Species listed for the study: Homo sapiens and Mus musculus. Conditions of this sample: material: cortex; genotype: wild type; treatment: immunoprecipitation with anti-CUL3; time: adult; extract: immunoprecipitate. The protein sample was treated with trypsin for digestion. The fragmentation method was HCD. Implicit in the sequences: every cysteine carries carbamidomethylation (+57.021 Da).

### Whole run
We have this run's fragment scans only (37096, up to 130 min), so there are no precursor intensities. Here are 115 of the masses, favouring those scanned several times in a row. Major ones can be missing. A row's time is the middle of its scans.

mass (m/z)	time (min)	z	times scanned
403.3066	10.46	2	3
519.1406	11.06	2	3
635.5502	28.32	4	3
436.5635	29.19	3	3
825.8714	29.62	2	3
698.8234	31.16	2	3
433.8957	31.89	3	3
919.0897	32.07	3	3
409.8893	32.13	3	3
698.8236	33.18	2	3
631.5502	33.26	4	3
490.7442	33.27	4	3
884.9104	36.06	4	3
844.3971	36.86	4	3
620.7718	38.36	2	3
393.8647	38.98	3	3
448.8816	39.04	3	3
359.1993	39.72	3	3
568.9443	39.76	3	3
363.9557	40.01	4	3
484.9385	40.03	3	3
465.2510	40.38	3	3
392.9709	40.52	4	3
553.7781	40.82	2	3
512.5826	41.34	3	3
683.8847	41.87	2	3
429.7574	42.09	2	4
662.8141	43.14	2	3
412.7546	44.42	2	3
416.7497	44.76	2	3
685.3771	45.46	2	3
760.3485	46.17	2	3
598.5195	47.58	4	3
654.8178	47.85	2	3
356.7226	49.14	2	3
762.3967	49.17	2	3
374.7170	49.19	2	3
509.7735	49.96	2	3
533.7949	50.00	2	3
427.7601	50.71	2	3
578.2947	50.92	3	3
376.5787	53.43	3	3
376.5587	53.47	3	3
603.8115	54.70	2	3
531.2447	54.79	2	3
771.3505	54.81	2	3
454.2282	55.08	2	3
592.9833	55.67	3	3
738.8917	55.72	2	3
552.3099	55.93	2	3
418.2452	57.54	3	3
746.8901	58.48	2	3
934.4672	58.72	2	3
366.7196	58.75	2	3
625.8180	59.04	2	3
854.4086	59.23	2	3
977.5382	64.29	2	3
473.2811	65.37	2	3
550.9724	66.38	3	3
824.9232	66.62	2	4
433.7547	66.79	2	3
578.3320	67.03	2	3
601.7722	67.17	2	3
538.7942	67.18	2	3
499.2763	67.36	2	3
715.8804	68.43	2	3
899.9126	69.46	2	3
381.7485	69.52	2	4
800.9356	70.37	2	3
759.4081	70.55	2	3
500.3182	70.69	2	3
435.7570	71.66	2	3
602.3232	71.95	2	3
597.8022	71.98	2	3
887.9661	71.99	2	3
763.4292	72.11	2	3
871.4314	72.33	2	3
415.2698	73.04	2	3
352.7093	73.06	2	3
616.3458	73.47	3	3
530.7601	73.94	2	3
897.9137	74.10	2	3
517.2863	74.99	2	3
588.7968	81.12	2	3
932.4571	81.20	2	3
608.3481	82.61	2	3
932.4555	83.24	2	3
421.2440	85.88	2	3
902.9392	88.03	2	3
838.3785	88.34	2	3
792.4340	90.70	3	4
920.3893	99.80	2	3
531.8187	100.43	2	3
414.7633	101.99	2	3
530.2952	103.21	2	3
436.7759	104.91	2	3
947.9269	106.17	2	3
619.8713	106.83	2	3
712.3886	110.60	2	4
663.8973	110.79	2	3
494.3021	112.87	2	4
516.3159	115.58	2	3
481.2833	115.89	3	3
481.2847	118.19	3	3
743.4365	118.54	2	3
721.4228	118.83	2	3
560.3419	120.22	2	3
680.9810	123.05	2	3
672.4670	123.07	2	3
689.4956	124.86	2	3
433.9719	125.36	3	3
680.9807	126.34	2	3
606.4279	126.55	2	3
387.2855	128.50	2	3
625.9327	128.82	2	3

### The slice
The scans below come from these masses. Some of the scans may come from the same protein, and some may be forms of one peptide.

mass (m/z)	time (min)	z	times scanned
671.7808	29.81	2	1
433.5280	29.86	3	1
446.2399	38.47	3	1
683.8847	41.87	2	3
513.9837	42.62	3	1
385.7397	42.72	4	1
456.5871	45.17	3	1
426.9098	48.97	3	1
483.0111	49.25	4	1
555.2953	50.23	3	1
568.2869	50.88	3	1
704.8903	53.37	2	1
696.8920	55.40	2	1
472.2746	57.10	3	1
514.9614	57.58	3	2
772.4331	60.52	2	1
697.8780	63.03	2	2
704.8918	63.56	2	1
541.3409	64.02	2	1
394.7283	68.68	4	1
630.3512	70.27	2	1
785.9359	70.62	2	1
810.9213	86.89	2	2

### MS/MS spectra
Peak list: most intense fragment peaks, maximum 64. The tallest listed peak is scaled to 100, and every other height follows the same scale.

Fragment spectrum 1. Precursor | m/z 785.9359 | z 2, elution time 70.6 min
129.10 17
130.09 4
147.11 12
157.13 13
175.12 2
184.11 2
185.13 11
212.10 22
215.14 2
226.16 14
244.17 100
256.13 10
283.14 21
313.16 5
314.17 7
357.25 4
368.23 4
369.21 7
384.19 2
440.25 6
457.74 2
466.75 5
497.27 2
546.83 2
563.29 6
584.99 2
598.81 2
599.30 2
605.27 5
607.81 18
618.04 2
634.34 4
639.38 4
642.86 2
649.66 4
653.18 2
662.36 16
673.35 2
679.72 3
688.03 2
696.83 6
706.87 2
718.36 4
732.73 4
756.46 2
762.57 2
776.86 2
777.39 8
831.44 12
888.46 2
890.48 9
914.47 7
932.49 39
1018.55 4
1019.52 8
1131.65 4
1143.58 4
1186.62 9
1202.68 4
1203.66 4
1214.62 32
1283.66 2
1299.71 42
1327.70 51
Sequences that fit: {"[+27.9949]-QRYEILTPNAIPK": "85%", "other": "15%"}
Annotated peaks: 147.11 = y1; 244.17 = y2; 357.25 = y3; 639.38 = y6; 605.27 = b4; 718.36 = b5; 831.44 = b6; 932.49 = b7; 466.75 = b7²⁺; 1143.58 = b9; 1214.62 = b10; 607.81 = b10²⁺; 1327.70 = b11; 129.10 = y1-H2O; 130.09 = y1-NH3; 226.16 = y2-H2O; 914.47 = b7-H2O; 457.74 = b7-H2O²⁺; 563.29 = b9-H2O²⁺; 598.81 = b10-H2O²⁺; 599.30 = b10-NH3²⁺; 1186.62 = a10; 1299.71 = a11; 157.13 = int AI-CO; 184.11 = int PN-CO; 185.13 = int AI; 212.10 = int PN; 215.14 = int LT; 283.14 = int PNA; 384.19 = int TPNA

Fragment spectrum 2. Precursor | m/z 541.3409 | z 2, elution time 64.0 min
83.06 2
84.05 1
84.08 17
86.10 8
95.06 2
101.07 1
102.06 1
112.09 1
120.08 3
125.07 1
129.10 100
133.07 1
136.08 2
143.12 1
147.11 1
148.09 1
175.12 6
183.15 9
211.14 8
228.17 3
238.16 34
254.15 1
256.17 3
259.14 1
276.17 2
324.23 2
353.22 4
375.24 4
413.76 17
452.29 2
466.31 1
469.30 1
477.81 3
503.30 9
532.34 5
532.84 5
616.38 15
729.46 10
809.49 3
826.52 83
Sequences that fit: {"[+27.9949]-VKPLLQVTR": "90%"}
Annotated peaks: 175.12 = y1; 276.17 = y2; 375.24 = y3; 503.30 = y4; 616.38 = y5; 729.46 = y6; 826.52 = y7; 413.76 = y7²⁺; 477.81 = y8²⁺; 256.17 = b2; 353.22 = b3; 466.31 = b4; 259.14 = y2-NH3; 809.49 = y7-NH3; 469.30 = y8-NH3²⁺; 238.16 = b2-H2O; 228.17 = a2; 532.34 = parent-H2O²⁺; 183.15 = int PL-CO; 211.14 = int PL; 324.23 = int PLL; 452.29 = int PLLQ; 84.05 = immonium Q-NH3; 84.08 = immonium K-NH3; 86.10 = immonium L/I; 101.07 = immonium Q; 112.09 = immonium R-NH3; 532.84 = parent-H2O²⁺ iso1

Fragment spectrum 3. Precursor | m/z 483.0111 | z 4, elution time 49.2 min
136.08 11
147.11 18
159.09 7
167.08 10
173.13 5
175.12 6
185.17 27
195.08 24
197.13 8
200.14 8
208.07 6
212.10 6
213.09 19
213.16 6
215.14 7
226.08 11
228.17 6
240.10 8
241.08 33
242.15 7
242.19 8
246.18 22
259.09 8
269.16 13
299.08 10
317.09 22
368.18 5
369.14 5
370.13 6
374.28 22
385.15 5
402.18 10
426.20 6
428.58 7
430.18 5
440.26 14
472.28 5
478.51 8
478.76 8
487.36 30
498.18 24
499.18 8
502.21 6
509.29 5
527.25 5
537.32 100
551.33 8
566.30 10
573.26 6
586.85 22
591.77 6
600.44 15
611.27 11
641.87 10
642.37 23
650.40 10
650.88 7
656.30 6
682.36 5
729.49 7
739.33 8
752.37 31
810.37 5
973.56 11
Sequences that fit: {"QEEELQAKDEELLKVK": "99%"}
Annotated peaks: 147.11 = y1; 246.18 = y2; 374.28 = y3; 487.36 = y4; 600.44 = y5; 729.49 = y6; 973.56 = y8; 551.33 = y9²⁺; 586.85 = y10²⁺; 650.88 = y11²⁺; 228.17 = y2-H2O; 641.87 = y11-H2O²⁺; 642.37 = y11-NH3²⁺; 240.10 = b2-H2O; 241.08 = b2-NH3; 369.14 = b3-H2O; 370.13 = b3-NH3; 498.18 = b4-H2O; 611.27 = b5-H2O; 739.33 = b6-H2O; 810.37 = b7-H2O; 527.25 = b9-H2O²⁺; 591.77 = b10-H2O²⁺; 656.30 = b11-H2O²⁺; 478.51 = parent-H2O⁴⁺; 478.76 = parent-NH3⁴⁺; 200.14 = int AK; 242.15 = int LQ; 242.19 = int LK; 259.09 = int EE; 502.21 = int KDEE

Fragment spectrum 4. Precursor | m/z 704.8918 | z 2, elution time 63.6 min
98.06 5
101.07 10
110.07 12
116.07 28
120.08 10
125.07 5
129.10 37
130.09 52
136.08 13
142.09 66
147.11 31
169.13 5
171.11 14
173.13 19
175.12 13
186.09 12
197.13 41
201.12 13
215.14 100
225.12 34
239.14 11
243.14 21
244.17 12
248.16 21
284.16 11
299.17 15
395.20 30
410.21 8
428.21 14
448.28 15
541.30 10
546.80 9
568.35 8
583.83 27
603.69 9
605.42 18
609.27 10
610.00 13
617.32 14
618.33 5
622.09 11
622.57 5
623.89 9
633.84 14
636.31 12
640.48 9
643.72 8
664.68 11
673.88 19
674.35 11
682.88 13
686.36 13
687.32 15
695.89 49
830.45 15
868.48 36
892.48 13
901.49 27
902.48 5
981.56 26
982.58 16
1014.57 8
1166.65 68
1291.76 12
Sequences that fit: {"[+42.0106]-TVGQLYKESLTK": "75%", "other": "25%"}
Annotated peaks: 147.11 = y1; 248.16 = y2; 448.28 = y4; 868.48 = y7; 981.56 = y8; 1166.65 = y10; 583.83 = y10²⁺; 243.14 = b2; 428.21 = b4; 541.30 = b5; 129.10 = y1-H2O; 130.09 = y1-NH3; 546.80 = y9-NH3²⁺; 225.12 = b2-H2O; 410.21 = b4-H2O; 686.36 = b6-H2O; 116.07 = a1; 215.14 = a2; 695.89 = parent-H2O²⁺; 173.13 = int SL-CO; 186.09 = int GQ; 201.12 = int SL; 299.17 = int GQL; 101.07 = immonium Q; 136.08 = immonium Y

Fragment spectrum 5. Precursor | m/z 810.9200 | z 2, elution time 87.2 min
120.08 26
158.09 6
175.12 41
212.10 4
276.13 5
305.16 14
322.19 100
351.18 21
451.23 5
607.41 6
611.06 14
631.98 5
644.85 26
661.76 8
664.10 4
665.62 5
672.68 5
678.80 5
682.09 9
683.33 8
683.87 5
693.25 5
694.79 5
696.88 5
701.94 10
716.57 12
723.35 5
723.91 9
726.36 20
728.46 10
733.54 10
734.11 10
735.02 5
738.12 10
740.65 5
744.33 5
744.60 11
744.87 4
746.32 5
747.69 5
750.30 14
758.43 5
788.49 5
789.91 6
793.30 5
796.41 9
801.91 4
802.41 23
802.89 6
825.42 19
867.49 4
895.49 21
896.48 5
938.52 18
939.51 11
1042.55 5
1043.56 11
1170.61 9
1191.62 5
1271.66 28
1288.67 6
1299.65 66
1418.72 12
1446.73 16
Sequences that fit: {"[-17.0265]-QGFPNRIVFQEFR": "99%"}
Annotated peaks: 175.12 = y1; 322.19 = y2; 451.23 = y3; 726.36 = y5; 825.42 = y6; 938.52 = y7; 683.33 = b6; 796.41 = b7; 895.49 = b8; 1042.55 = b9; 1170.61 = b10; 1299.65 = b11; 1446.73 = b12; 158.09 = y1-NH3; 305.16 = y2-NH3; 1191.62 = y9-NH3; 1288.67 = y10-NH3; 644.85 = y10-NH3²⁺; 867.49 = a8; 1271.66 = a11; 801.91 = parent-H2O²⁺; 802.41 = parent-NH3²⁺; 212.10 = int PN; 276.13 = int FQ; 120.08 = immonium F

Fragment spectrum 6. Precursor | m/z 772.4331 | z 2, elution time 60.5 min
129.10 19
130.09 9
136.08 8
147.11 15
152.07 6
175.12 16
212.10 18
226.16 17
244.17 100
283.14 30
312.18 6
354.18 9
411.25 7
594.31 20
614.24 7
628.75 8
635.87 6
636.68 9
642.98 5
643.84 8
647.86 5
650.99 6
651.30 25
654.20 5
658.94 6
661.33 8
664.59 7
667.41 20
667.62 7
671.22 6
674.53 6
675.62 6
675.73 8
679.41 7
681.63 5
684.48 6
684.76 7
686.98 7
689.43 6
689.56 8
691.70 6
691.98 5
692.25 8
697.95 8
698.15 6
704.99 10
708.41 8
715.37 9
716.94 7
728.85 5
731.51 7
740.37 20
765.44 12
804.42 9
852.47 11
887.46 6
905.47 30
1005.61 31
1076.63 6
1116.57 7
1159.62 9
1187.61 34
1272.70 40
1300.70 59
Compared with scan 1, the neutral mass is about 27.01 Da lighter. The peaks in common include scan 1's y1 and y2. Shifted by that mass, divided by the ion's charge: scan 1's b6 to 804.42, b7 to 905.47, b9 to 1116.57, b10 to 1187.61, b10²⁺ to 594.31.
Sequences that fit: {"Q[+0.9840]RYEILTPNAIPK": "90%"}
Annotated peaks: 147.11 = y1; 244.17 = y2; 804.42 = b6; 905.47 = b7; 1116.57 = b9; 1187.61 = b10; 594.31 = b10²⁺; 1300.70 = b11; 129.10 = y1-H2O; 130.09 = y1-NH3; 226.16 = y2-H2O; 887.46 = b7-H2O; 1272.70 = a11; 283.14 = int PNA; 136.08 = immonium Y

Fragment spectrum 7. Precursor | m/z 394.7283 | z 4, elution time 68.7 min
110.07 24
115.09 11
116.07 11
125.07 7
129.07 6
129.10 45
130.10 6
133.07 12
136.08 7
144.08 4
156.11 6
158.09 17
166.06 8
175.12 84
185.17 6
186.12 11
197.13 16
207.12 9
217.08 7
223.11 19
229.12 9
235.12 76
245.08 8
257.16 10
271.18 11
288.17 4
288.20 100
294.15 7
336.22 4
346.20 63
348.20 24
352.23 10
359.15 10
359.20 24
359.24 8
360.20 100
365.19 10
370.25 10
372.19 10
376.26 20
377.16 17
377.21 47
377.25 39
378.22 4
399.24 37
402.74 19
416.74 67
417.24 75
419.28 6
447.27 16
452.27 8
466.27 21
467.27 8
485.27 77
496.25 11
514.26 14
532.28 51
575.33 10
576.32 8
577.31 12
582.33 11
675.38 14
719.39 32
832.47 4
Sequences that fit: {"AGKLDPHLVLDQ[+0.9840]LR": "99%"}
Annotated peaks: 175.12 = y1; 288.20 = y2; 417.24 = y3; 532.28 = y4; 129.07 = b2; 257.16 = b3; 370.25 = b4; 485.27 = b5; 582.33 = b6; 719.39 = b7; 360.20 = b7²⁺; 832.47 = b8; 416.74 = b8²⁺; 466.27 = b9²⁺; 158.09 = y1-NH3; 271.18 = y2-NH3; 399.24 = y3-H2O; 514.26 = y4-H2O; 352.23 = b4-H2O; 467.27 = b5-H2O; 186.12 = int GK; 207.12 = int PH-CO; 217.08 = int DQ[+0.9840]-CO; 229.12 = int LD; 235.12 = int PH; 245.08 = int DQ[+0.9840]; 348.20 = int PHL; 447.27 = int PHLV; 675.38 = int PHLVLD; 110.07 = immonium H

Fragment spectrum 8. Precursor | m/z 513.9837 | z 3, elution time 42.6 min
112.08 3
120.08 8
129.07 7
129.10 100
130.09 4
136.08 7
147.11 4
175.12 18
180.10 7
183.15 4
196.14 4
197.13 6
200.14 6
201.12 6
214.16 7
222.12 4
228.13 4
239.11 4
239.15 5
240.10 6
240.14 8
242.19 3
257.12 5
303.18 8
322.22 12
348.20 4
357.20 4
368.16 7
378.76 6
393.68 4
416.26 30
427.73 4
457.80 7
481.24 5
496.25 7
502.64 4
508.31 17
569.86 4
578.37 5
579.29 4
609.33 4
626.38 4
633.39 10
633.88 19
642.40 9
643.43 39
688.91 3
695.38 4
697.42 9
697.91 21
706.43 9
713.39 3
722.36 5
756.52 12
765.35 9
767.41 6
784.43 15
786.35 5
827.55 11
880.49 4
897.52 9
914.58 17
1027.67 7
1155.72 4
Sequences that fit: {"KQQQLSALKVLQR": "99%"}
Annotated peaks: 175.12 = y1; 303.18 = y2; 416.26 = y3; 643.43 = y5; 322.22 = y5²⁺; 756.52 = y6; 378.76 = y6²⁺; 827.55 = y7; 914.58 = y8; 457.80 = y8²⁺; 1027.67 = y9; 1155.72 = y10; 578.37 = y10²⁺; 642.40 = y11²⁺; 706.43 = y12²⁺; 713.39 = b6; 357.20 = b6²⁺; 784.43 = b7; 897.52 = b8; 569.86 = y10-NH3²⁺; 633.39 = y11-H2O²⁺; 633.88 = y11-NH3²⁺; 697.42 = y12-H2O²⁺; 697.91 = y12-NH3²⁺; 239.15 = b2-H2O; 240.14 = b2-NH3; 496.25 = b4-NH3; 609.33 = b5-NH3; 695.38 = b6-H2O; 348.20 = b6-H2O²⁺; 767.41 = b7-NH3; 880.49 = b8-NH3; 508.31 = parent-NH3³⁺; 201.12 = int LS; 242.19 = int LK

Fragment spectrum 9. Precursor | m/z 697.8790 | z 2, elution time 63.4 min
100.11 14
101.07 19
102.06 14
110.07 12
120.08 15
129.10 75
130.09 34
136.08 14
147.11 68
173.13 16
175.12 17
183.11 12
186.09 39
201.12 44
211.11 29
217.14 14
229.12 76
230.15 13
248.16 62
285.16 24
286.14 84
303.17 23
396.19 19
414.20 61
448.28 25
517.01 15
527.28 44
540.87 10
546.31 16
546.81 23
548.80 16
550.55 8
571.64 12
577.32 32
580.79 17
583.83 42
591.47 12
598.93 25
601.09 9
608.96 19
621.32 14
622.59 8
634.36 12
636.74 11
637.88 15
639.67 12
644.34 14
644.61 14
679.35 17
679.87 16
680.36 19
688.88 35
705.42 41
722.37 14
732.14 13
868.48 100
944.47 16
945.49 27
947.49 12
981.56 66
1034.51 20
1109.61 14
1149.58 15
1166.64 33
Sequences that fit: {"[+27.9949]-TVGQLYKESLTK": "85%", "other": "15%"}
Annotated peaks: 147.11 = y1; 248.16 = y2; 448.28 = y4; 577.32 = y5; 705.42 = y6; 868.48 = y7; 981.56 = y8; 1109.61 = y9; 1166.64 = y10; 583.83 = y10²⁺; 229.12 = b2; 286.14 = b3; 414.20 = b4; 527.28 = b5; 947.49 = b8; 1034.51 = b9; 129.10 = y1-H2O; 130.09 = y1-NH3; 230.15 = y2-H2O; 546.31 = y9-H2O²⁺; 546.81 = y9-NH3²⁺; 211.11 = b2-H2O; 396.19 = b4-H2O; 102.06 = a1; 201.12 = a2; 688.88 = parent-H2O²⁺; 186.09 = int GQ; 285.16 = int VGQ; 101.07 = immonium Q; 136.08 = immonium Y

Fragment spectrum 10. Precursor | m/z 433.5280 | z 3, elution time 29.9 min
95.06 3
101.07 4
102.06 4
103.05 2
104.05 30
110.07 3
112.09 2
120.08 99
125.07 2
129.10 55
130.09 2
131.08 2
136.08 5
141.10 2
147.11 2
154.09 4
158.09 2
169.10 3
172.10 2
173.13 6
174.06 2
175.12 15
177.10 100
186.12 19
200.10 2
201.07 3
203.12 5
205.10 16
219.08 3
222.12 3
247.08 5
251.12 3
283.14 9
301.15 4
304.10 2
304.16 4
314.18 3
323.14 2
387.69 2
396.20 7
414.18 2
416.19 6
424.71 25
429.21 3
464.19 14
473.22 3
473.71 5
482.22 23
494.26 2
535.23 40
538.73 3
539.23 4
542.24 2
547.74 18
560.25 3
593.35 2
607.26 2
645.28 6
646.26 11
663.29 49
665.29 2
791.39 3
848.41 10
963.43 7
Sequences that fit: {"GFMDGKQACER": "99%"}
Annotated peaks: 175.12 = y1; 304.16 = y2; 464.19 = y3; 535.23 = y4; 663.29 = y5; 791.39 = y6; 396.20 = y6²⁺; 848.41 = y7; 424.71 = y7²⁺; 963.43 = y8; 482.22 = y8²⁺; 547.74 = y9²⁺; 205.10 = b2; 158.09 = y1-NH3; 645.28 = y5-H2O; 646.26 = y5-NH3; 323.14 = y5-H2O²⁺; 387.69 = y6-NH3²⁺; 416.19 = y7-NH3²⁺; 473.22 = y8-H2O²⁺; 473.71 = y8-NH3²⁺; 538.73 = y9-H2O²⁺; 539.23 = y9-NH3²⁺; 177.10 = a2; 186.12 = int GK; 200.10 = int QA; 219.08 = int MD-CO; 247.08 = int MD; 301.15 = int DGK; 304.10 = int MDG; 314.18 = int GKQ; 429.21 = int DGKQ; 101.07 = immonium Q; 102.06 = immonium E; 104.05 = immonium M; 112.09 = immonium R-NH3; 120.08 = immonium F

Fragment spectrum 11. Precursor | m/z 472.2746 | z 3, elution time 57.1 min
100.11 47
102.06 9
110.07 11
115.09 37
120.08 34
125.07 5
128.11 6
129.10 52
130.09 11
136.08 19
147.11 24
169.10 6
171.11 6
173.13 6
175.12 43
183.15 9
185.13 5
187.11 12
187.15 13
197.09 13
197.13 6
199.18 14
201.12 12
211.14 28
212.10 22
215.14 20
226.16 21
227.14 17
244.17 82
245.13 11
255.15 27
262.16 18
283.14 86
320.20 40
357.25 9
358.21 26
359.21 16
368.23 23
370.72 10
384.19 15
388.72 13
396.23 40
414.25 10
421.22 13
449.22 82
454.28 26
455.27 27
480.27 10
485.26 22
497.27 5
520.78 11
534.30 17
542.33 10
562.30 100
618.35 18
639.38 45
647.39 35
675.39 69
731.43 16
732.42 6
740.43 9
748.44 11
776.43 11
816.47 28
Compared with scan 6, this peptide measures about 129.05 Da lighter. Recurring here: scan 6's y1 and y2. Shifted by that mass: that scan's b6 to 675.39 (b5 here), b7 to 776.43 (b6 here).
Sequences that fit: {"RYEILTPNAIPK": "99%"}
Annotated peaks: 147.11 = y1; 244.17 = y2; 357.25 = y3; 542.33 = y5; 639.38 = y6; 320.20 = y6²⁺; 740.43 = y7; 370.72 = y7²⁺; 449.22 = b3; 562.30 = b4; 675.39 = b5; 776.43 = b6; 388.72 = b6²⁺; 129.10 = y1-H2O; 130.09 = y1-NH3; 226.16 = y2-H2O; 227.14 = y2-NH3; 485.26 = b8-H2O²⁺; 520.78 = b9-H2O²⁺; 421.22 = a3; 534.30 = a4; 647.39 = a5; 748.44 = a6; 283.14 = int PNA; 384.19 = int TPNA; 396.23 = int PNAI; 102.06 = immonium E; 136.08 = immonium Y

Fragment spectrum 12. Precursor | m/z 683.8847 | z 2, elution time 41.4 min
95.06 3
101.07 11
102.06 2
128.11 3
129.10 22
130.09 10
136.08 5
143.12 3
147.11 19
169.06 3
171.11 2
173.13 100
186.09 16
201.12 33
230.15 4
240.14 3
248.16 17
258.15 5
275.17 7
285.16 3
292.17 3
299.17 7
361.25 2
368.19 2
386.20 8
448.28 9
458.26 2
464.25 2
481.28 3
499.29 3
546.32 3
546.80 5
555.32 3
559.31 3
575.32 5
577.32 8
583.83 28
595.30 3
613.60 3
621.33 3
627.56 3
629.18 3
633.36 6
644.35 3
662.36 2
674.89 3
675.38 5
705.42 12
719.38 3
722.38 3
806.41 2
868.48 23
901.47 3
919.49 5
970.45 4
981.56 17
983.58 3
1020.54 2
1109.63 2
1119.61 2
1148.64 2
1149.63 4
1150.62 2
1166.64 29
Relative to scan 9, this peptide measures about 27.99 Da lighter. The peaks in common include that scan's y4, y5, y6, y7, y8, y9, y10 and y10²⁺. Moved by the same mass: that scan's b2 to 201.12, b3 to 258.15, b4 to 386.20, b5 to 499.29, b8 to 919.49.
Sequences that fit: {"TVGQLYKESLTK": "99%"}
Annotated peaks: 147.11 = y1; 248.16 = y2; 361.25 = y3; 448.28 = y4; 577.32 = y5; 705.42 = y6; 868.48 = y7; 981.56 = y8; 1109.63 = y9; 555.32 = y9²⁺; 1166.64 = y10; 583.83 = y10²⁺; 633.36 = y11²⁺; 201.12 = b2; 258.15 = b3; 386.20 = b4; 499.29 = b5; 919.49 = b8; 1119.61 = b10; 129.10 = y1-H2O; 130.09 = y1-NH3; 559.31 = y5-H2O; 546.80 = y9-NH3²⁺; 1148.64 = y10-H2O; 575.32 = y10-NH3²⁺; 240.14 = b3-H2O; 368.19 = b4-H2O; 481.28 = b5-H2O; 644.35 = b6-H2O; 173.13 = a2; 230.15 = a3; 186.09 = int GQ; 285.16 = int VGQ; 292.17 = int YK; 299.17 = int GQL; 458.26 = int KESL; 101.07 = immonium Q; 102.06 = immonium E; 136.08 = immonium Y

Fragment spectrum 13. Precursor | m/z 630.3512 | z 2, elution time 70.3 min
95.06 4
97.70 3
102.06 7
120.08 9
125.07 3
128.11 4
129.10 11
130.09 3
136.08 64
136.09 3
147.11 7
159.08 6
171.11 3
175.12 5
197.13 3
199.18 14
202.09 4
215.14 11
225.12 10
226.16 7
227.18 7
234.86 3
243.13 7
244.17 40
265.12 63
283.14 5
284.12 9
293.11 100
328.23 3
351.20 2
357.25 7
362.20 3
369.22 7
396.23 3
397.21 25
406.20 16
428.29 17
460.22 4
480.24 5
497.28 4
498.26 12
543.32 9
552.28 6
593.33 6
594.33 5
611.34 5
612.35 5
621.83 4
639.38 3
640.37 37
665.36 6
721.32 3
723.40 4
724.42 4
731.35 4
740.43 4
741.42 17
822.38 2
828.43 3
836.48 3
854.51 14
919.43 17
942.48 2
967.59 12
Compared with scan 11, this peptide measures about 155.11 Da lighter. Recurring here: that scan's y1, y2 and y3.
Sequences that fit: {"YEILTPN[+0.9840]AIPK": "99%"}
Annotated peaks: 147.11 = y1; 244.17 = y2; 357.25 = y3; 428.29 = y4; 543.32 = y5; 640.37 = y6; 741.42 = y7; 854.51 = y8; 967.59 = y9; 293.11 = b2; 406.20 = b3; 129.10 = y1-H2O; 130.09 = y1-NH3; 226.16 = y2-H2O; 723.40 = y7-H2O; 362.20 = y7-H2O²⁺; 265.12 = a2; 621.83 = parent-NH3²⁺; 197.13 = int LT-H2O; 199.18 = int IL-CO; 215.14 = int LT; 225.12 = int EI-H2O; 227.18 = int IL; 243.13 = int EI; 284.12 = int PN[+0.9840]A; 328.23 = int ILT; 397.21 = int PN[+0.9840]AI; 102.06 = immonium E; 136.08 = immonium Y

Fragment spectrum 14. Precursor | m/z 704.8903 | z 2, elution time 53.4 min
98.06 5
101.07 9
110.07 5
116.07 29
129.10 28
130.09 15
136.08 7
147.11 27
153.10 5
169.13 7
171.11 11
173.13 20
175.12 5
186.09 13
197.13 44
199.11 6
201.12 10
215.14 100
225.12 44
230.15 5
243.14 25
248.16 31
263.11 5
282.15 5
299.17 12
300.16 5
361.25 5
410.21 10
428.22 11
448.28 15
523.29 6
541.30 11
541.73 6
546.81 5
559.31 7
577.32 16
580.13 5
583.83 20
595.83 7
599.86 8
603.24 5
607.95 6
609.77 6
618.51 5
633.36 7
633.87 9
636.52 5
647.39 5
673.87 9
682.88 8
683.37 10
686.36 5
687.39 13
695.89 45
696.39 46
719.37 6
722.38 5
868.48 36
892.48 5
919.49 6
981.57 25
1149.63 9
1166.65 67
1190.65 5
Compared with scan 12, the neutral mass is about 42.01 Da heavier. Recurring here: scan 12's y3, y4, y5, y7, y8, y10, y10²⁺ and y11²⁺. Shifted by that mass: that scan's b2 to 243.14, b3 to 300.16, b4 to 428.22, b5 to 541.30.
Sequences that fit: {"[+42.0106]-TVGQLYKESLTK": "80%", "other": "20%"}
Annotated peaks: 147.11 = y1; 248.16 = y2; 361.25 = y3; 448.28 = y4; 577.32 = y5; 868.48 = y7; 981.57 = y8; 1166.65 = y10; 583.83 = y10²⁺; 633.36 = y11²⁺; 243.14 = b2; 300.16 = b3; 428.22 = b4; 541.30 = b5; 129.10 = y1-H2O; 130.09 = y1-NH3; 230.15 = y2-H2O; 559.31 = y5-H2O; 546.81 = y9-NH3²⁺; 225.12 = b2-H2O; 282.15 = b3-H2O; 410.21 = b4-H2O; 523.29 = b5-H2O; 686.36 = b6-H2O; 116.07 = a1; 215.14 = a2; 695.89 = parent-H2O²⁺; 173.13 = int SL-CO; 186.09 = int GQ; 201.12 = int SL; 299.17 = int GQL; 101.07 = immonium Q; 136.08 = immonium Y; 633.87 = y11²⁺ iso1; 696.39 = parent-H2O²⁺ iso1

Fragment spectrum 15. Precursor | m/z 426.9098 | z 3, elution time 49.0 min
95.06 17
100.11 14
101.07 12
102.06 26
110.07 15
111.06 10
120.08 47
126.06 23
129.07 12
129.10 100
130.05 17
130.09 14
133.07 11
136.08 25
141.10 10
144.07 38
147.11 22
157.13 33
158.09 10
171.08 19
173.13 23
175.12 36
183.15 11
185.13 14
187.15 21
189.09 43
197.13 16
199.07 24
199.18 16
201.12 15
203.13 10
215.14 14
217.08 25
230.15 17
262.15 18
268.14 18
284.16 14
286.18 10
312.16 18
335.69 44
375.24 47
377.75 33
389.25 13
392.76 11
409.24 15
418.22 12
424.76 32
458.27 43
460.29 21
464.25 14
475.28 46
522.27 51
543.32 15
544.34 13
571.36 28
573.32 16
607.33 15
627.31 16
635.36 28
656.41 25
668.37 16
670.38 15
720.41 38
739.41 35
Sequences that fit: {"ESLTKLM[+15.9949]ATLR": "99%"}
Annotated peaks: 175.12 = y1; 389.25 = y3; 460.29 = y4; 607.33 = y5; 720.41 = y6; 424.76 = y7²⁺; 475.28 = y8²⁺; 217.08 = b2; 158.09 = y1-NH3; 543.32 = y5-CH4SO; 656.41 = y6-CH4SO; 392.76 = y7-CH4SO²⁺; 199.07 = b2-H2O; 312.16 = b3-H2O; 102.06 = a1; 189.09 = a2

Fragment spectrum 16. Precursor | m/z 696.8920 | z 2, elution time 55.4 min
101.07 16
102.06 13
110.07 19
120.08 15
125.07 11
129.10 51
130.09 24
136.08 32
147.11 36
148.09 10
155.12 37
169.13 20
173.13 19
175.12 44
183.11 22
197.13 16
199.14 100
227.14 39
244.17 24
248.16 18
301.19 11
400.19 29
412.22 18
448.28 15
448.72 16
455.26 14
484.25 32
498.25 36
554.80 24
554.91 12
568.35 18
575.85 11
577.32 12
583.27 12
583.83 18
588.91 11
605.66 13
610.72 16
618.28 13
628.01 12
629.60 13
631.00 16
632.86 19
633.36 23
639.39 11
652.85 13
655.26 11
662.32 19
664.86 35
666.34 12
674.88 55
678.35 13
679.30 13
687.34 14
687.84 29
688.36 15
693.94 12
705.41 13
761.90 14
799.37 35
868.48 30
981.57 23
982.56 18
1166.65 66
Compared with scan 12, this peptide measures about 26.01 Da heavier. Shared peaks include scan 12's y4, y5, y6, y7, y8, y10, y10²⁺ and y11²⁺. Moved by the same mass: that scan's b2 to 227.14, b4 to 412.22.
Sequences that fit: {"[+26.0157]-TVGQLYKESLTK": "75%", "other": "25%"}
Annotated peaks: 147.11 = y1; 248.16 = y2; 448.28 = y4; 577.32 = y5; 705.41 = y6; 868.48 = y7; 981.57 = y8; 1166.65 = y10; 583.83 = y10²⁺; 633.36 = y11²⁺; 227.14 = b2; 412.22 = b4; 129.10 = y1-H2O; 130.09 = y1-NH3; 199.14 = a2; 101.07 = immonium Q; 102.06 = immonium E; 136.08 = immonium Y

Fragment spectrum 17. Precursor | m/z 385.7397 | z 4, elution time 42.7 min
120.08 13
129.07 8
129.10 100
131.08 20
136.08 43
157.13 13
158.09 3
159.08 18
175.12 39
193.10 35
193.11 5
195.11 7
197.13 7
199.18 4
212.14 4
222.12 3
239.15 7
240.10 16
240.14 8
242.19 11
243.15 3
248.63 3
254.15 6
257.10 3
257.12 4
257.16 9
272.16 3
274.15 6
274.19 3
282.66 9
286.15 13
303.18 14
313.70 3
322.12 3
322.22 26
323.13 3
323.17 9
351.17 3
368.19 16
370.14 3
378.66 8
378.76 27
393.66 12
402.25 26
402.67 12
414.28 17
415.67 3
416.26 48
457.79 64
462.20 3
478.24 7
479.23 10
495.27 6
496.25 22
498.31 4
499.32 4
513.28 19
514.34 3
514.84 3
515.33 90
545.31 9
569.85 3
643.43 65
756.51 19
Same neutral mass as scan 8, at another charge and at about the same time. Recurring here: scan 8's y1, y2, y3, y5, y5²⁺, y6, y6²⁺ and y8²⁺.
Sequences that fit: {"KQQQLSALKVLQR": "99%"}
Annotated peaks: 175.12 = y1; 303.18 = y2; 416.26 = y3; 515.33 = y4; 643.43 = y5; 322.22 = y5²⁺; 756.51 = y6; 378.76 = y6²⁺; 414.28 = y7²⁺; 457.79 = y8²⁺; 514.34 = y9²⁺; 257.16 = b2; 193.11 = b3²⁺; 513.28 = b4; 158.09 = y1-NH3; 286.15 = y2-NH3; 498.31 = y4-NH3; 313.70 = y5-NH3²⁺; 569.85 = y10-NH3²⁺; 239.15 = b2-H2O; 240.14 = b2-NH3; 368.19 = b3-NH3; 495.27 = b4-H2O; 496.25 = b4-NH3; 248.63 = b4-NH3²⁺; 131.08 = int SA-CO; 159.08 = int SA; 242.19 = int LK; 254.15 = int LSA-H2O; 257.12 = int QQ; 272.16 = int LSA; 514.84 = y9²⁺ iso1

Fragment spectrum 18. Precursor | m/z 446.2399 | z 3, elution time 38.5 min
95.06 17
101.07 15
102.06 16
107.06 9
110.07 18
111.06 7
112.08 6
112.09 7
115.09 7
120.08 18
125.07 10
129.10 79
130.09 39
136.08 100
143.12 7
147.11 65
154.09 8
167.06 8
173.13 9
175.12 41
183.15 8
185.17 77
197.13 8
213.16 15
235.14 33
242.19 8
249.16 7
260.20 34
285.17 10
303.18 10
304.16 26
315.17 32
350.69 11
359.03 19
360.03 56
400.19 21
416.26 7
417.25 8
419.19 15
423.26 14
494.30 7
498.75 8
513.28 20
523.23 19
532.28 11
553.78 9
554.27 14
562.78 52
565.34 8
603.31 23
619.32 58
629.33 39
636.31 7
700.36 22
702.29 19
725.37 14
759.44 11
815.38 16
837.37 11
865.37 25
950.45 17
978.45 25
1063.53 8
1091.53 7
Sequences that fit: {"VLQRN[+0.9840]CAAYLK": "45%", "VIQRN[+0.9840]CAAYLK": "45%"}
I/L variants: identical fragment masses.
Annotated peaks, assuming the first: 147.11 = y1; 260.20 = y2; 423.26 = y3; 494.30 = y4; 565.34 = y5; 725.37 = y6; 498.75 = y8²⁺; 562.78 = y9²⁺; 619.32 = y10²⁺; 213.16 = b2; 249.16 = b4²⁺; 129.10 = y1-H2O; 130.09 = y1-NH3; 242.19 = y2-H2O; 554.27 = y9-NH3²⁺; 185.17 = a2; 400.19 = int QRN[+0.9840]; 513.28 = int LQRN[+0.9840]; 101.07 = immonium Q; 112.09 = immonium R-NH3; 136.08 = immonium Y

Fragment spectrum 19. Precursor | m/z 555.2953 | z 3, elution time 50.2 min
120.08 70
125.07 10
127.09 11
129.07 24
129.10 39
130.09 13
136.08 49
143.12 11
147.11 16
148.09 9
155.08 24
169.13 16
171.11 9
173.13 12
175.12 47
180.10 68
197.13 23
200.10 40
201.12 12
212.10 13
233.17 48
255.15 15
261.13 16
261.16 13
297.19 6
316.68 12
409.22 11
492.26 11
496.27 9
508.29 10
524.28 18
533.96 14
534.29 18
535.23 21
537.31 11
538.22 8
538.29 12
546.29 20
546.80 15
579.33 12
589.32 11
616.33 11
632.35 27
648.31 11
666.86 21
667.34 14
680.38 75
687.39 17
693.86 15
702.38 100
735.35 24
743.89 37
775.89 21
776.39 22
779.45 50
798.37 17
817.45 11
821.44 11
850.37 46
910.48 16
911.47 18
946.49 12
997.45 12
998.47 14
Sequences that fit: {"LM[+15.9949]ATLRN[+0.9840]TNPNFVR": "50%", "LM[+15.9949]ATLRNTN[+0.9840]PNFVR": "45%"}
Too few site-determining ions to place the modification firmly.
Annotated peaks, assuming the first: 175.12 = y1; 632.35 = y5; 316.68 = y5²⁺; 616.33 = y10²⁺; 666.86 = y11²⁺; 702.38 = y12²⁺; 775.89 = y13²⁺; 261.13 = b2; 409.22 = b7²⁺; 693.86 = y12-NH3²⁺; 743.89 = y13-CH4SO²⁺; 197.13 = b2-CH4SO; 533.96 = parent-CH4SO³⁺; 120.08 = immonium F; 534.29 = parent-CH4SO³⁺ iso1; 776.39 = y13²⁺ iso1

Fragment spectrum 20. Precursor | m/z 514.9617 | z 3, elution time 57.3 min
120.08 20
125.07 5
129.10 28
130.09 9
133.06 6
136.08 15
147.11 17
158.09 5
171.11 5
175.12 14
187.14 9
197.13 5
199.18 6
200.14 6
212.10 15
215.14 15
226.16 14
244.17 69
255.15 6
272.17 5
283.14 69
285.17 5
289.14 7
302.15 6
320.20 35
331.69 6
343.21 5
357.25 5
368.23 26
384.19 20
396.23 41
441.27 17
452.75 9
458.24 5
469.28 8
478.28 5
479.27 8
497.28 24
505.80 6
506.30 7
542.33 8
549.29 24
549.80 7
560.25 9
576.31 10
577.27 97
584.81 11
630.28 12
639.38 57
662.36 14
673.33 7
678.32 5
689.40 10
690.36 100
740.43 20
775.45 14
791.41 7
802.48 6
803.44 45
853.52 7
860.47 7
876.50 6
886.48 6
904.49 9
Compared with scan 6, the neutral mass is about 0.99 Da lighter. Shared peaks include that scan's y1 and y2. Shifted by that mass: scan 6's b6 to 803.44, b7 to 904.49.
Sequences that fit: {"QRYEILTPNAIPK": "99%"}
Annotated peaks: 147.11 = y1; 244.17 = y2; 357.25 = y3; 542.33 = y5; 639.38 = y6; 320.20 = y6²⁺; 740.43 = y7; 853.52 = y8; 285.17 = b2; 577.27 = b4; 289.14 = b4²⁺; 690.36 = b5; 803.44 = b6; 904.49 = b7; 452.75 = b7²⁺; 129.10 = y1-H2O; 130.09 = y1-NH3; 226.16 = y2-H2O; 560.25 = b4-NH3; 673.33 = b5-NH3; 886.48 = b7-H2O; 584.81 = b10-H2O²⁺; 662.36 = a5; 775.45 = a6; 876.50 = a7; 187.14 = int LT-CO; 197.13 = int LT-H2O; 212.10 = int PN; 215.14 = int LT; 283.14 = int PNA; 384.19 = int TPNA; 396.23 = int PNAI; 136.08 = immonium Y

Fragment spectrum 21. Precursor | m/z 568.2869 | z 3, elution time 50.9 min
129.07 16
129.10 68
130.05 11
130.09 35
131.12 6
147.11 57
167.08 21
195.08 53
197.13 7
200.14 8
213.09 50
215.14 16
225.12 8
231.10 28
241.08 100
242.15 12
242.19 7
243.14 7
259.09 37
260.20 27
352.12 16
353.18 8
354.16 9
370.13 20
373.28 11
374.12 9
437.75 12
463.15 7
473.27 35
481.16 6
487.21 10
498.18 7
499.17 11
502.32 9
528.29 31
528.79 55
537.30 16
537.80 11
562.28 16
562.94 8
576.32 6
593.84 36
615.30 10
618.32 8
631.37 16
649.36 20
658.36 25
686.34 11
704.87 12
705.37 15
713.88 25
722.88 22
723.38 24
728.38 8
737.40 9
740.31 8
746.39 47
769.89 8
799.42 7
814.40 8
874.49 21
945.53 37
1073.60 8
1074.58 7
Sequences that fit: {"Q[+0.9840]EEELQAKDEELLK": "95%"}
Annotated peaks: 147.11 = y1; 260.20 = y2; 373.28 = y3; 502.32 = y4; 631.37 = y5; 746.39 = y6; 874.49 = y7; 437.75 = y7²⁺; 945.53 = y8; 473.27 = y8²⁺; 537.30 = y9²⁺; 593.84 = y10²⁺; 658.36 = y11²⁺; 722.88 = y12²⁺; 259.09 = b2; 129.10 = y1-H2O; 130.09 = y1-NH3; 242.19 = y2-H2O; 728.38 = y6-H2O; 528.29 = y9-H2O²⁺; 528.79 = y9-NH3²⁺; 649.36 = y11-H2O²⁺; 713.88 = y12-H2O²⁺; 241.08 = b2-H2O; 370.13 = b3-H2O; 499.17 = b4-H2O; 740.31 = b6-H2O; 231.10 = a2; 562.28 = parent-H2O³⁺; 200.14 = int AK; 215.14 = int EL-CO; 225.12 = int EL-H2O; 242.15 = int LQ; 243.14 = int EL; 374.12 = int DEE; 487.21 = int DEEL; 723.38 = y12²⁺ iso1

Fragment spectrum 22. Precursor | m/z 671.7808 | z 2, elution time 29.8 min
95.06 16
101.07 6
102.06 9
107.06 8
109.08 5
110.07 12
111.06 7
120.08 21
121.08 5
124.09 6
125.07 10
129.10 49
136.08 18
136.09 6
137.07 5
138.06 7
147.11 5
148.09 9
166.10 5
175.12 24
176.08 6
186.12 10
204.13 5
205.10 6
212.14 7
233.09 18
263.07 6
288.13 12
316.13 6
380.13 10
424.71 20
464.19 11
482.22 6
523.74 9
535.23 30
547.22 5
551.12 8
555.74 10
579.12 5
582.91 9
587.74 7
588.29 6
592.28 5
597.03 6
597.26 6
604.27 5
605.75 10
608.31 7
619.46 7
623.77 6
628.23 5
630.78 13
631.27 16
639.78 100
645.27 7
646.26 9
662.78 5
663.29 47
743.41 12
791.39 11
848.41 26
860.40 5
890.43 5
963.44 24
Against scan 10, this peptide measures about 43.98 Da heavier. Recurring here: that scan's y3, y4, y5, y6, y7, y7²⁺, y8 and y8²⁺.
Sequences that fit: {"[+27.9949]-GFM[+15.9949]DGKQACER": "85%", "other": "15%"}
Annotated peaks: 175.12 = y1; 464.19 = y3; 535.23 = y4; 663.29 = y5; 791.39 = y6; 848.41 = y7; 424.71 = y7²⁺; 963.44 = y8; 482.22 = y8²⁺; 555.74 = y9²⁺; 233.09 = b2; 380.13 = b3; 645.27 = y5-H2O; 646.26 = y5-NH3; 523.74 = y9-CH4SO²⁺; 547.22 = y9-NH3²⁺; 316.13 = b3-CH4SO; 205.10 = a2; 639.78 = parent-CH4SO²⁺; 662.78 = parent-H2O²⁺; 101.07 = immonium Q; 102.06 = immonium E; 120.08 = immonium F

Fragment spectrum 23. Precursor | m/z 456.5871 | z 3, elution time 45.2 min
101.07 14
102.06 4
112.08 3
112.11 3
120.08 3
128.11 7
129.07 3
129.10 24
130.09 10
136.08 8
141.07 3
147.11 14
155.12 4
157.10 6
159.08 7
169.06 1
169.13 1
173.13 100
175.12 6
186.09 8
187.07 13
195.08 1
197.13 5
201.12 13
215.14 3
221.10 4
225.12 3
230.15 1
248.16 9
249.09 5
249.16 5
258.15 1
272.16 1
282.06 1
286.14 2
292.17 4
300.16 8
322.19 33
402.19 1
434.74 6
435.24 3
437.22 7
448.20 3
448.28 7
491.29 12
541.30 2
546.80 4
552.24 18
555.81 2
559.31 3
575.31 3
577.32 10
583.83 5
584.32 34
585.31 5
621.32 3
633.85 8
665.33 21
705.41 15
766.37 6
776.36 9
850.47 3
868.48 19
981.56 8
Compared with scan 12, the neutral mass is about 0.98 Da heavier. The peaks in common include scan 12's b3, y1, y2, y4, y5, y6, y7 and y8. Moved by the same mass, divided by the ion's charge: scan 12's y9²⁺ to 555.81, y10²⁺ to 584.32, y11²⁺ to 633.85.
Sequences that fit: {"TVGQ[+0.9840]LYKESLTK": "99%"}
Annotated peaks: 147.11 = y1; 248.16 = y2; 448.28 = y4; 577.32 = y5; 705.41 = y6; 868.48 = y7; 434.74 = y7²⁺; 981.56 = y8; 491.29 = y8²⁺; 555.81 = y9²⁺; 584.32 = y10²⁺; 633.85 = y11²⁺; 201.12 = b2; 258.15 = b3; 129.10 = y1-H2O; 130.09 = y1-NH3; 559.31 = y5-H2O; 850.47 = y7-H2O; 546.80 = y9-H2O²⁺; 575.31 = y10-H2O²⁺; 173.13 = a2; 230.15 = a3; 157.10 = int VG; 159.08 = int GQ[+0.9840]-CO; 187.07 = int GQ[+0.9840]; 197.13 = int LT-H2O; 215.14 = int LT; 286.14 = int VGQ[+0.9840]; 292.17 = int YK; 300.16 = int GQ[+0.9840]L; 102.06 = immonium E; 136.08 = immonium Y

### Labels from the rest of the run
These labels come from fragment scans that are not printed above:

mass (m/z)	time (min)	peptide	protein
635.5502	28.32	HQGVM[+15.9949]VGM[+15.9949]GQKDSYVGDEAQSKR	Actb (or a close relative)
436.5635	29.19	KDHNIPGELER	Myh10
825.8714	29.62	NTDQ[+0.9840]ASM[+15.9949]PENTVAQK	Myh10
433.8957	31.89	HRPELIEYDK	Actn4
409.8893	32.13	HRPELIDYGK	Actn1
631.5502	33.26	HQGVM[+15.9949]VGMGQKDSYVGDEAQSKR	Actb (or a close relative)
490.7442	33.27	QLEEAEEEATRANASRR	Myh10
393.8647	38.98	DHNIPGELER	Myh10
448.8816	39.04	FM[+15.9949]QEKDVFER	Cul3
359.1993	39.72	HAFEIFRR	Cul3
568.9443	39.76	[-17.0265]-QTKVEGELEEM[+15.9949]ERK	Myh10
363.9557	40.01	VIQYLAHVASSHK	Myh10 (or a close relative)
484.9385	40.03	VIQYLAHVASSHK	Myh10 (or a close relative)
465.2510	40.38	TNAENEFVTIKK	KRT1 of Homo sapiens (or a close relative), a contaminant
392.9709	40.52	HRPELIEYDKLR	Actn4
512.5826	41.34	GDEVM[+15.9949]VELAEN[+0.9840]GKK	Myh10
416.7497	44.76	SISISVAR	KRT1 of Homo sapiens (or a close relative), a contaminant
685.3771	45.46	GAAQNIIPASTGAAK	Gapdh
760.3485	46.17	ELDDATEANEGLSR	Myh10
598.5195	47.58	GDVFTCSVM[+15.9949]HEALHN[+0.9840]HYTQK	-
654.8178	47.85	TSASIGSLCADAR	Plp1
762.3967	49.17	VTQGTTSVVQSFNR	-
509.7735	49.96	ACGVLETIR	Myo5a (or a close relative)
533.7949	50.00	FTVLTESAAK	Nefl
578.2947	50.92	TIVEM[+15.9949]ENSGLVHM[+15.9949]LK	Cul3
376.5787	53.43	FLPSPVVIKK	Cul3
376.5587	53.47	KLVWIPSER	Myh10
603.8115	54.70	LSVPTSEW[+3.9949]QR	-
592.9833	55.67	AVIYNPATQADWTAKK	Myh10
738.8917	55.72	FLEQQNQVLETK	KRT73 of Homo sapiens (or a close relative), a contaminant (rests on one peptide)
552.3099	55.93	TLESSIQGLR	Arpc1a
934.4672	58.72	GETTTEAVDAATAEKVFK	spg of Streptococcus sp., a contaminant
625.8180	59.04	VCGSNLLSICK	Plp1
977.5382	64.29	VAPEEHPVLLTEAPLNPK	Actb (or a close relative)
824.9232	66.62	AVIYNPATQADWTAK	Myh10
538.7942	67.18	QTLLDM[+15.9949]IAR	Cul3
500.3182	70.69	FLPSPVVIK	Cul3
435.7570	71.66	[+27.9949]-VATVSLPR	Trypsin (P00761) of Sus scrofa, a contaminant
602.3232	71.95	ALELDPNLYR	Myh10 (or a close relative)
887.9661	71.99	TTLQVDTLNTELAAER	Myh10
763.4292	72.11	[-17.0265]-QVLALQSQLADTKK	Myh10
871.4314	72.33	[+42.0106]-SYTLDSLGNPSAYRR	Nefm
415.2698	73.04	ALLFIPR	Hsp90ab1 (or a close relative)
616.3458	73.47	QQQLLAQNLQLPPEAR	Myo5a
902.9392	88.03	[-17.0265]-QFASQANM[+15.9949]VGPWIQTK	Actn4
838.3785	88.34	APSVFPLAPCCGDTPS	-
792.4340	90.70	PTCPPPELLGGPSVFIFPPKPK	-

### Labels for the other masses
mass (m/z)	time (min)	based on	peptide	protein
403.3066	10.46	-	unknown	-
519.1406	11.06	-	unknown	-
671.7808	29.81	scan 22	[+27.9949]-GFM[+15.9949]DGKQACER	Myh10
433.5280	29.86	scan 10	GFMDGKQACER	Myh10
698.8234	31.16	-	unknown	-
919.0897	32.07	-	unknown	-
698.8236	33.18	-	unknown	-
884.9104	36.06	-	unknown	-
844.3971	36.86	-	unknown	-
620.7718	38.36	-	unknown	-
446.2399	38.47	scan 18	VLQRN[+0.9840]CAAYLK (I or L uncertain)	Myh10 (or a close relative)
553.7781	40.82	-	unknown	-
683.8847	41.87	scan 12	TVGQLYKESLTK	Myh10
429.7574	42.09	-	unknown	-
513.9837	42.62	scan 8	KQQQLSALKVLQR	Myh10
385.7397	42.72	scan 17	KQQQLSALKVLQR	Myh10
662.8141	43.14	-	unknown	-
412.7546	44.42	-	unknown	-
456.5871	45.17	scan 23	TVGQ[+0.9840]LYKESLTK	Myh10
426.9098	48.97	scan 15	ESLTKLM[+15.9949]ATLR	Myh10
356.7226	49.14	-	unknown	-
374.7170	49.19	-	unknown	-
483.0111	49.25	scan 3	QEEELQAKDEELLKVK	Myh10
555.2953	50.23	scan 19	LM[+15.9949]ATLRN[+0.9840]TNPNFVR (site uncertain)	Myh10 (or a close relative)
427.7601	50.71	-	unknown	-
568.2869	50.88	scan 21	Q[+0.9840]EEELQAKDEELLK	Myh10
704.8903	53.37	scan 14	[+42.0106]-TVGQLYKESLTK (uncertain)	Myh10, if the peptide is right
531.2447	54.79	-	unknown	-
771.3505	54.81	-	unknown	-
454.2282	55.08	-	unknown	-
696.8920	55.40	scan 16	[+26.0157]-TVGQLYKESLTK (uncertain)	Myh10, if the peptide is right
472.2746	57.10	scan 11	RYEILTPNAIPK	Myh10 (or a close relative)
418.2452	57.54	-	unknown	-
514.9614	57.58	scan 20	QRYEILTPNAIPK	Myh10 (or a close relative)
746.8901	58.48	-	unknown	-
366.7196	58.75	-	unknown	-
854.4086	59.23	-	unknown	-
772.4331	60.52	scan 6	Q[+0.9840]RYEILTPNAIPK	Myh10 (or a close relative)
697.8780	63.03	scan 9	[+27.9949]-TVGQLYKESLTK	Myh10
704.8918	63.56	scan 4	[+42.0106]-TVGQLYKESLTK (uncertain)	Myh10, if the peptide is right
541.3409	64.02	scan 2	[+27.9949]-VKPLLQVTR	Myh10 (or a close relative)
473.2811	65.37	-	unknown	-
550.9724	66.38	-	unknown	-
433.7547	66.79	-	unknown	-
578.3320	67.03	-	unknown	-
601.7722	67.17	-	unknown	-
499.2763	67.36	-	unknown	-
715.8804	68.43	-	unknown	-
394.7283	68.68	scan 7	AGKLDPHLVLDQ[+0.9840]LR	Myh10 (or a close relative)
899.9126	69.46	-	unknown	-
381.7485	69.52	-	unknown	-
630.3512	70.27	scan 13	YEILTPN[+0.9840]AIPK	Myh10 (or a close relative)
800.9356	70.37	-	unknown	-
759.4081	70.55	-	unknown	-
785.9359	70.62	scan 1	[+27.9949]-QRYEILTPNAIPK	Myh10 (or a close relative)
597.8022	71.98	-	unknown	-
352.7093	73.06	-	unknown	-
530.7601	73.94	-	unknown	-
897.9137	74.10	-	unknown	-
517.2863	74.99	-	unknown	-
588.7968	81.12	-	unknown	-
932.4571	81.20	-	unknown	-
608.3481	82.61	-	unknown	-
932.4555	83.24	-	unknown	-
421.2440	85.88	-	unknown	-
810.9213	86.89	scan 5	[-17.0265]-QGFPNRIVFQEFR	Myh10 (or a close relative)
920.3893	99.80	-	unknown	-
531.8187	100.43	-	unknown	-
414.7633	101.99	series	likely a PEG-type polymer or detergent, in a series with steps of C2H4O	-
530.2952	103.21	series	likely a PEG-type polymer or detergent, in a series with steps of C2H4O	-
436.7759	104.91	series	likely a PEG-type polymer or detergent, in a series with steps of C2H4O	-
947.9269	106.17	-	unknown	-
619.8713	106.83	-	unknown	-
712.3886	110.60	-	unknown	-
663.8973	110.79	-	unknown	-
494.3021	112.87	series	likely a PEG-type polymer or detergent, in a series with steps of C2H4O	-
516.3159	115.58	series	likely a PEG-type polymer or detergent, in a series with steps of C2H4O	-
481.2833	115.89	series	likely a PEG-type polymer or detergent, in a series with steps of C2H4O	-
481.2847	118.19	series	likely a PEG-type polymer or detergent, in a series with steps of C2H4O	-
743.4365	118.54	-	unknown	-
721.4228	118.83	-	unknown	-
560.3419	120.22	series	likely a PEG-type polymer or detergent, in a series with steps of C2H4O	-
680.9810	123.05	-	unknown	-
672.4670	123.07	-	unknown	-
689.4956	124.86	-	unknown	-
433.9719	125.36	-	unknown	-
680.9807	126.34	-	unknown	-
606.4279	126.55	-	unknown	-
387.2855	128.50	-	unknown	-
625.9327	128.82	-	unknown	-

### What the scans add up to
- Scans 1, 2, 3, 5, 6, 7, 8, 9, 10, 11, 12, 13, 15, 17, 18, 19, 20, 21, 22 and 23: 14 peptides of Myosin-10 (Myh10, Q61879). These scans cover residues 652-677, 687-700, 713-749, 809-828 and 841-865 of its 1976 residues. 8 of the peptides could also come from a close relative. Scans 4, 14 and 16 may belong here too.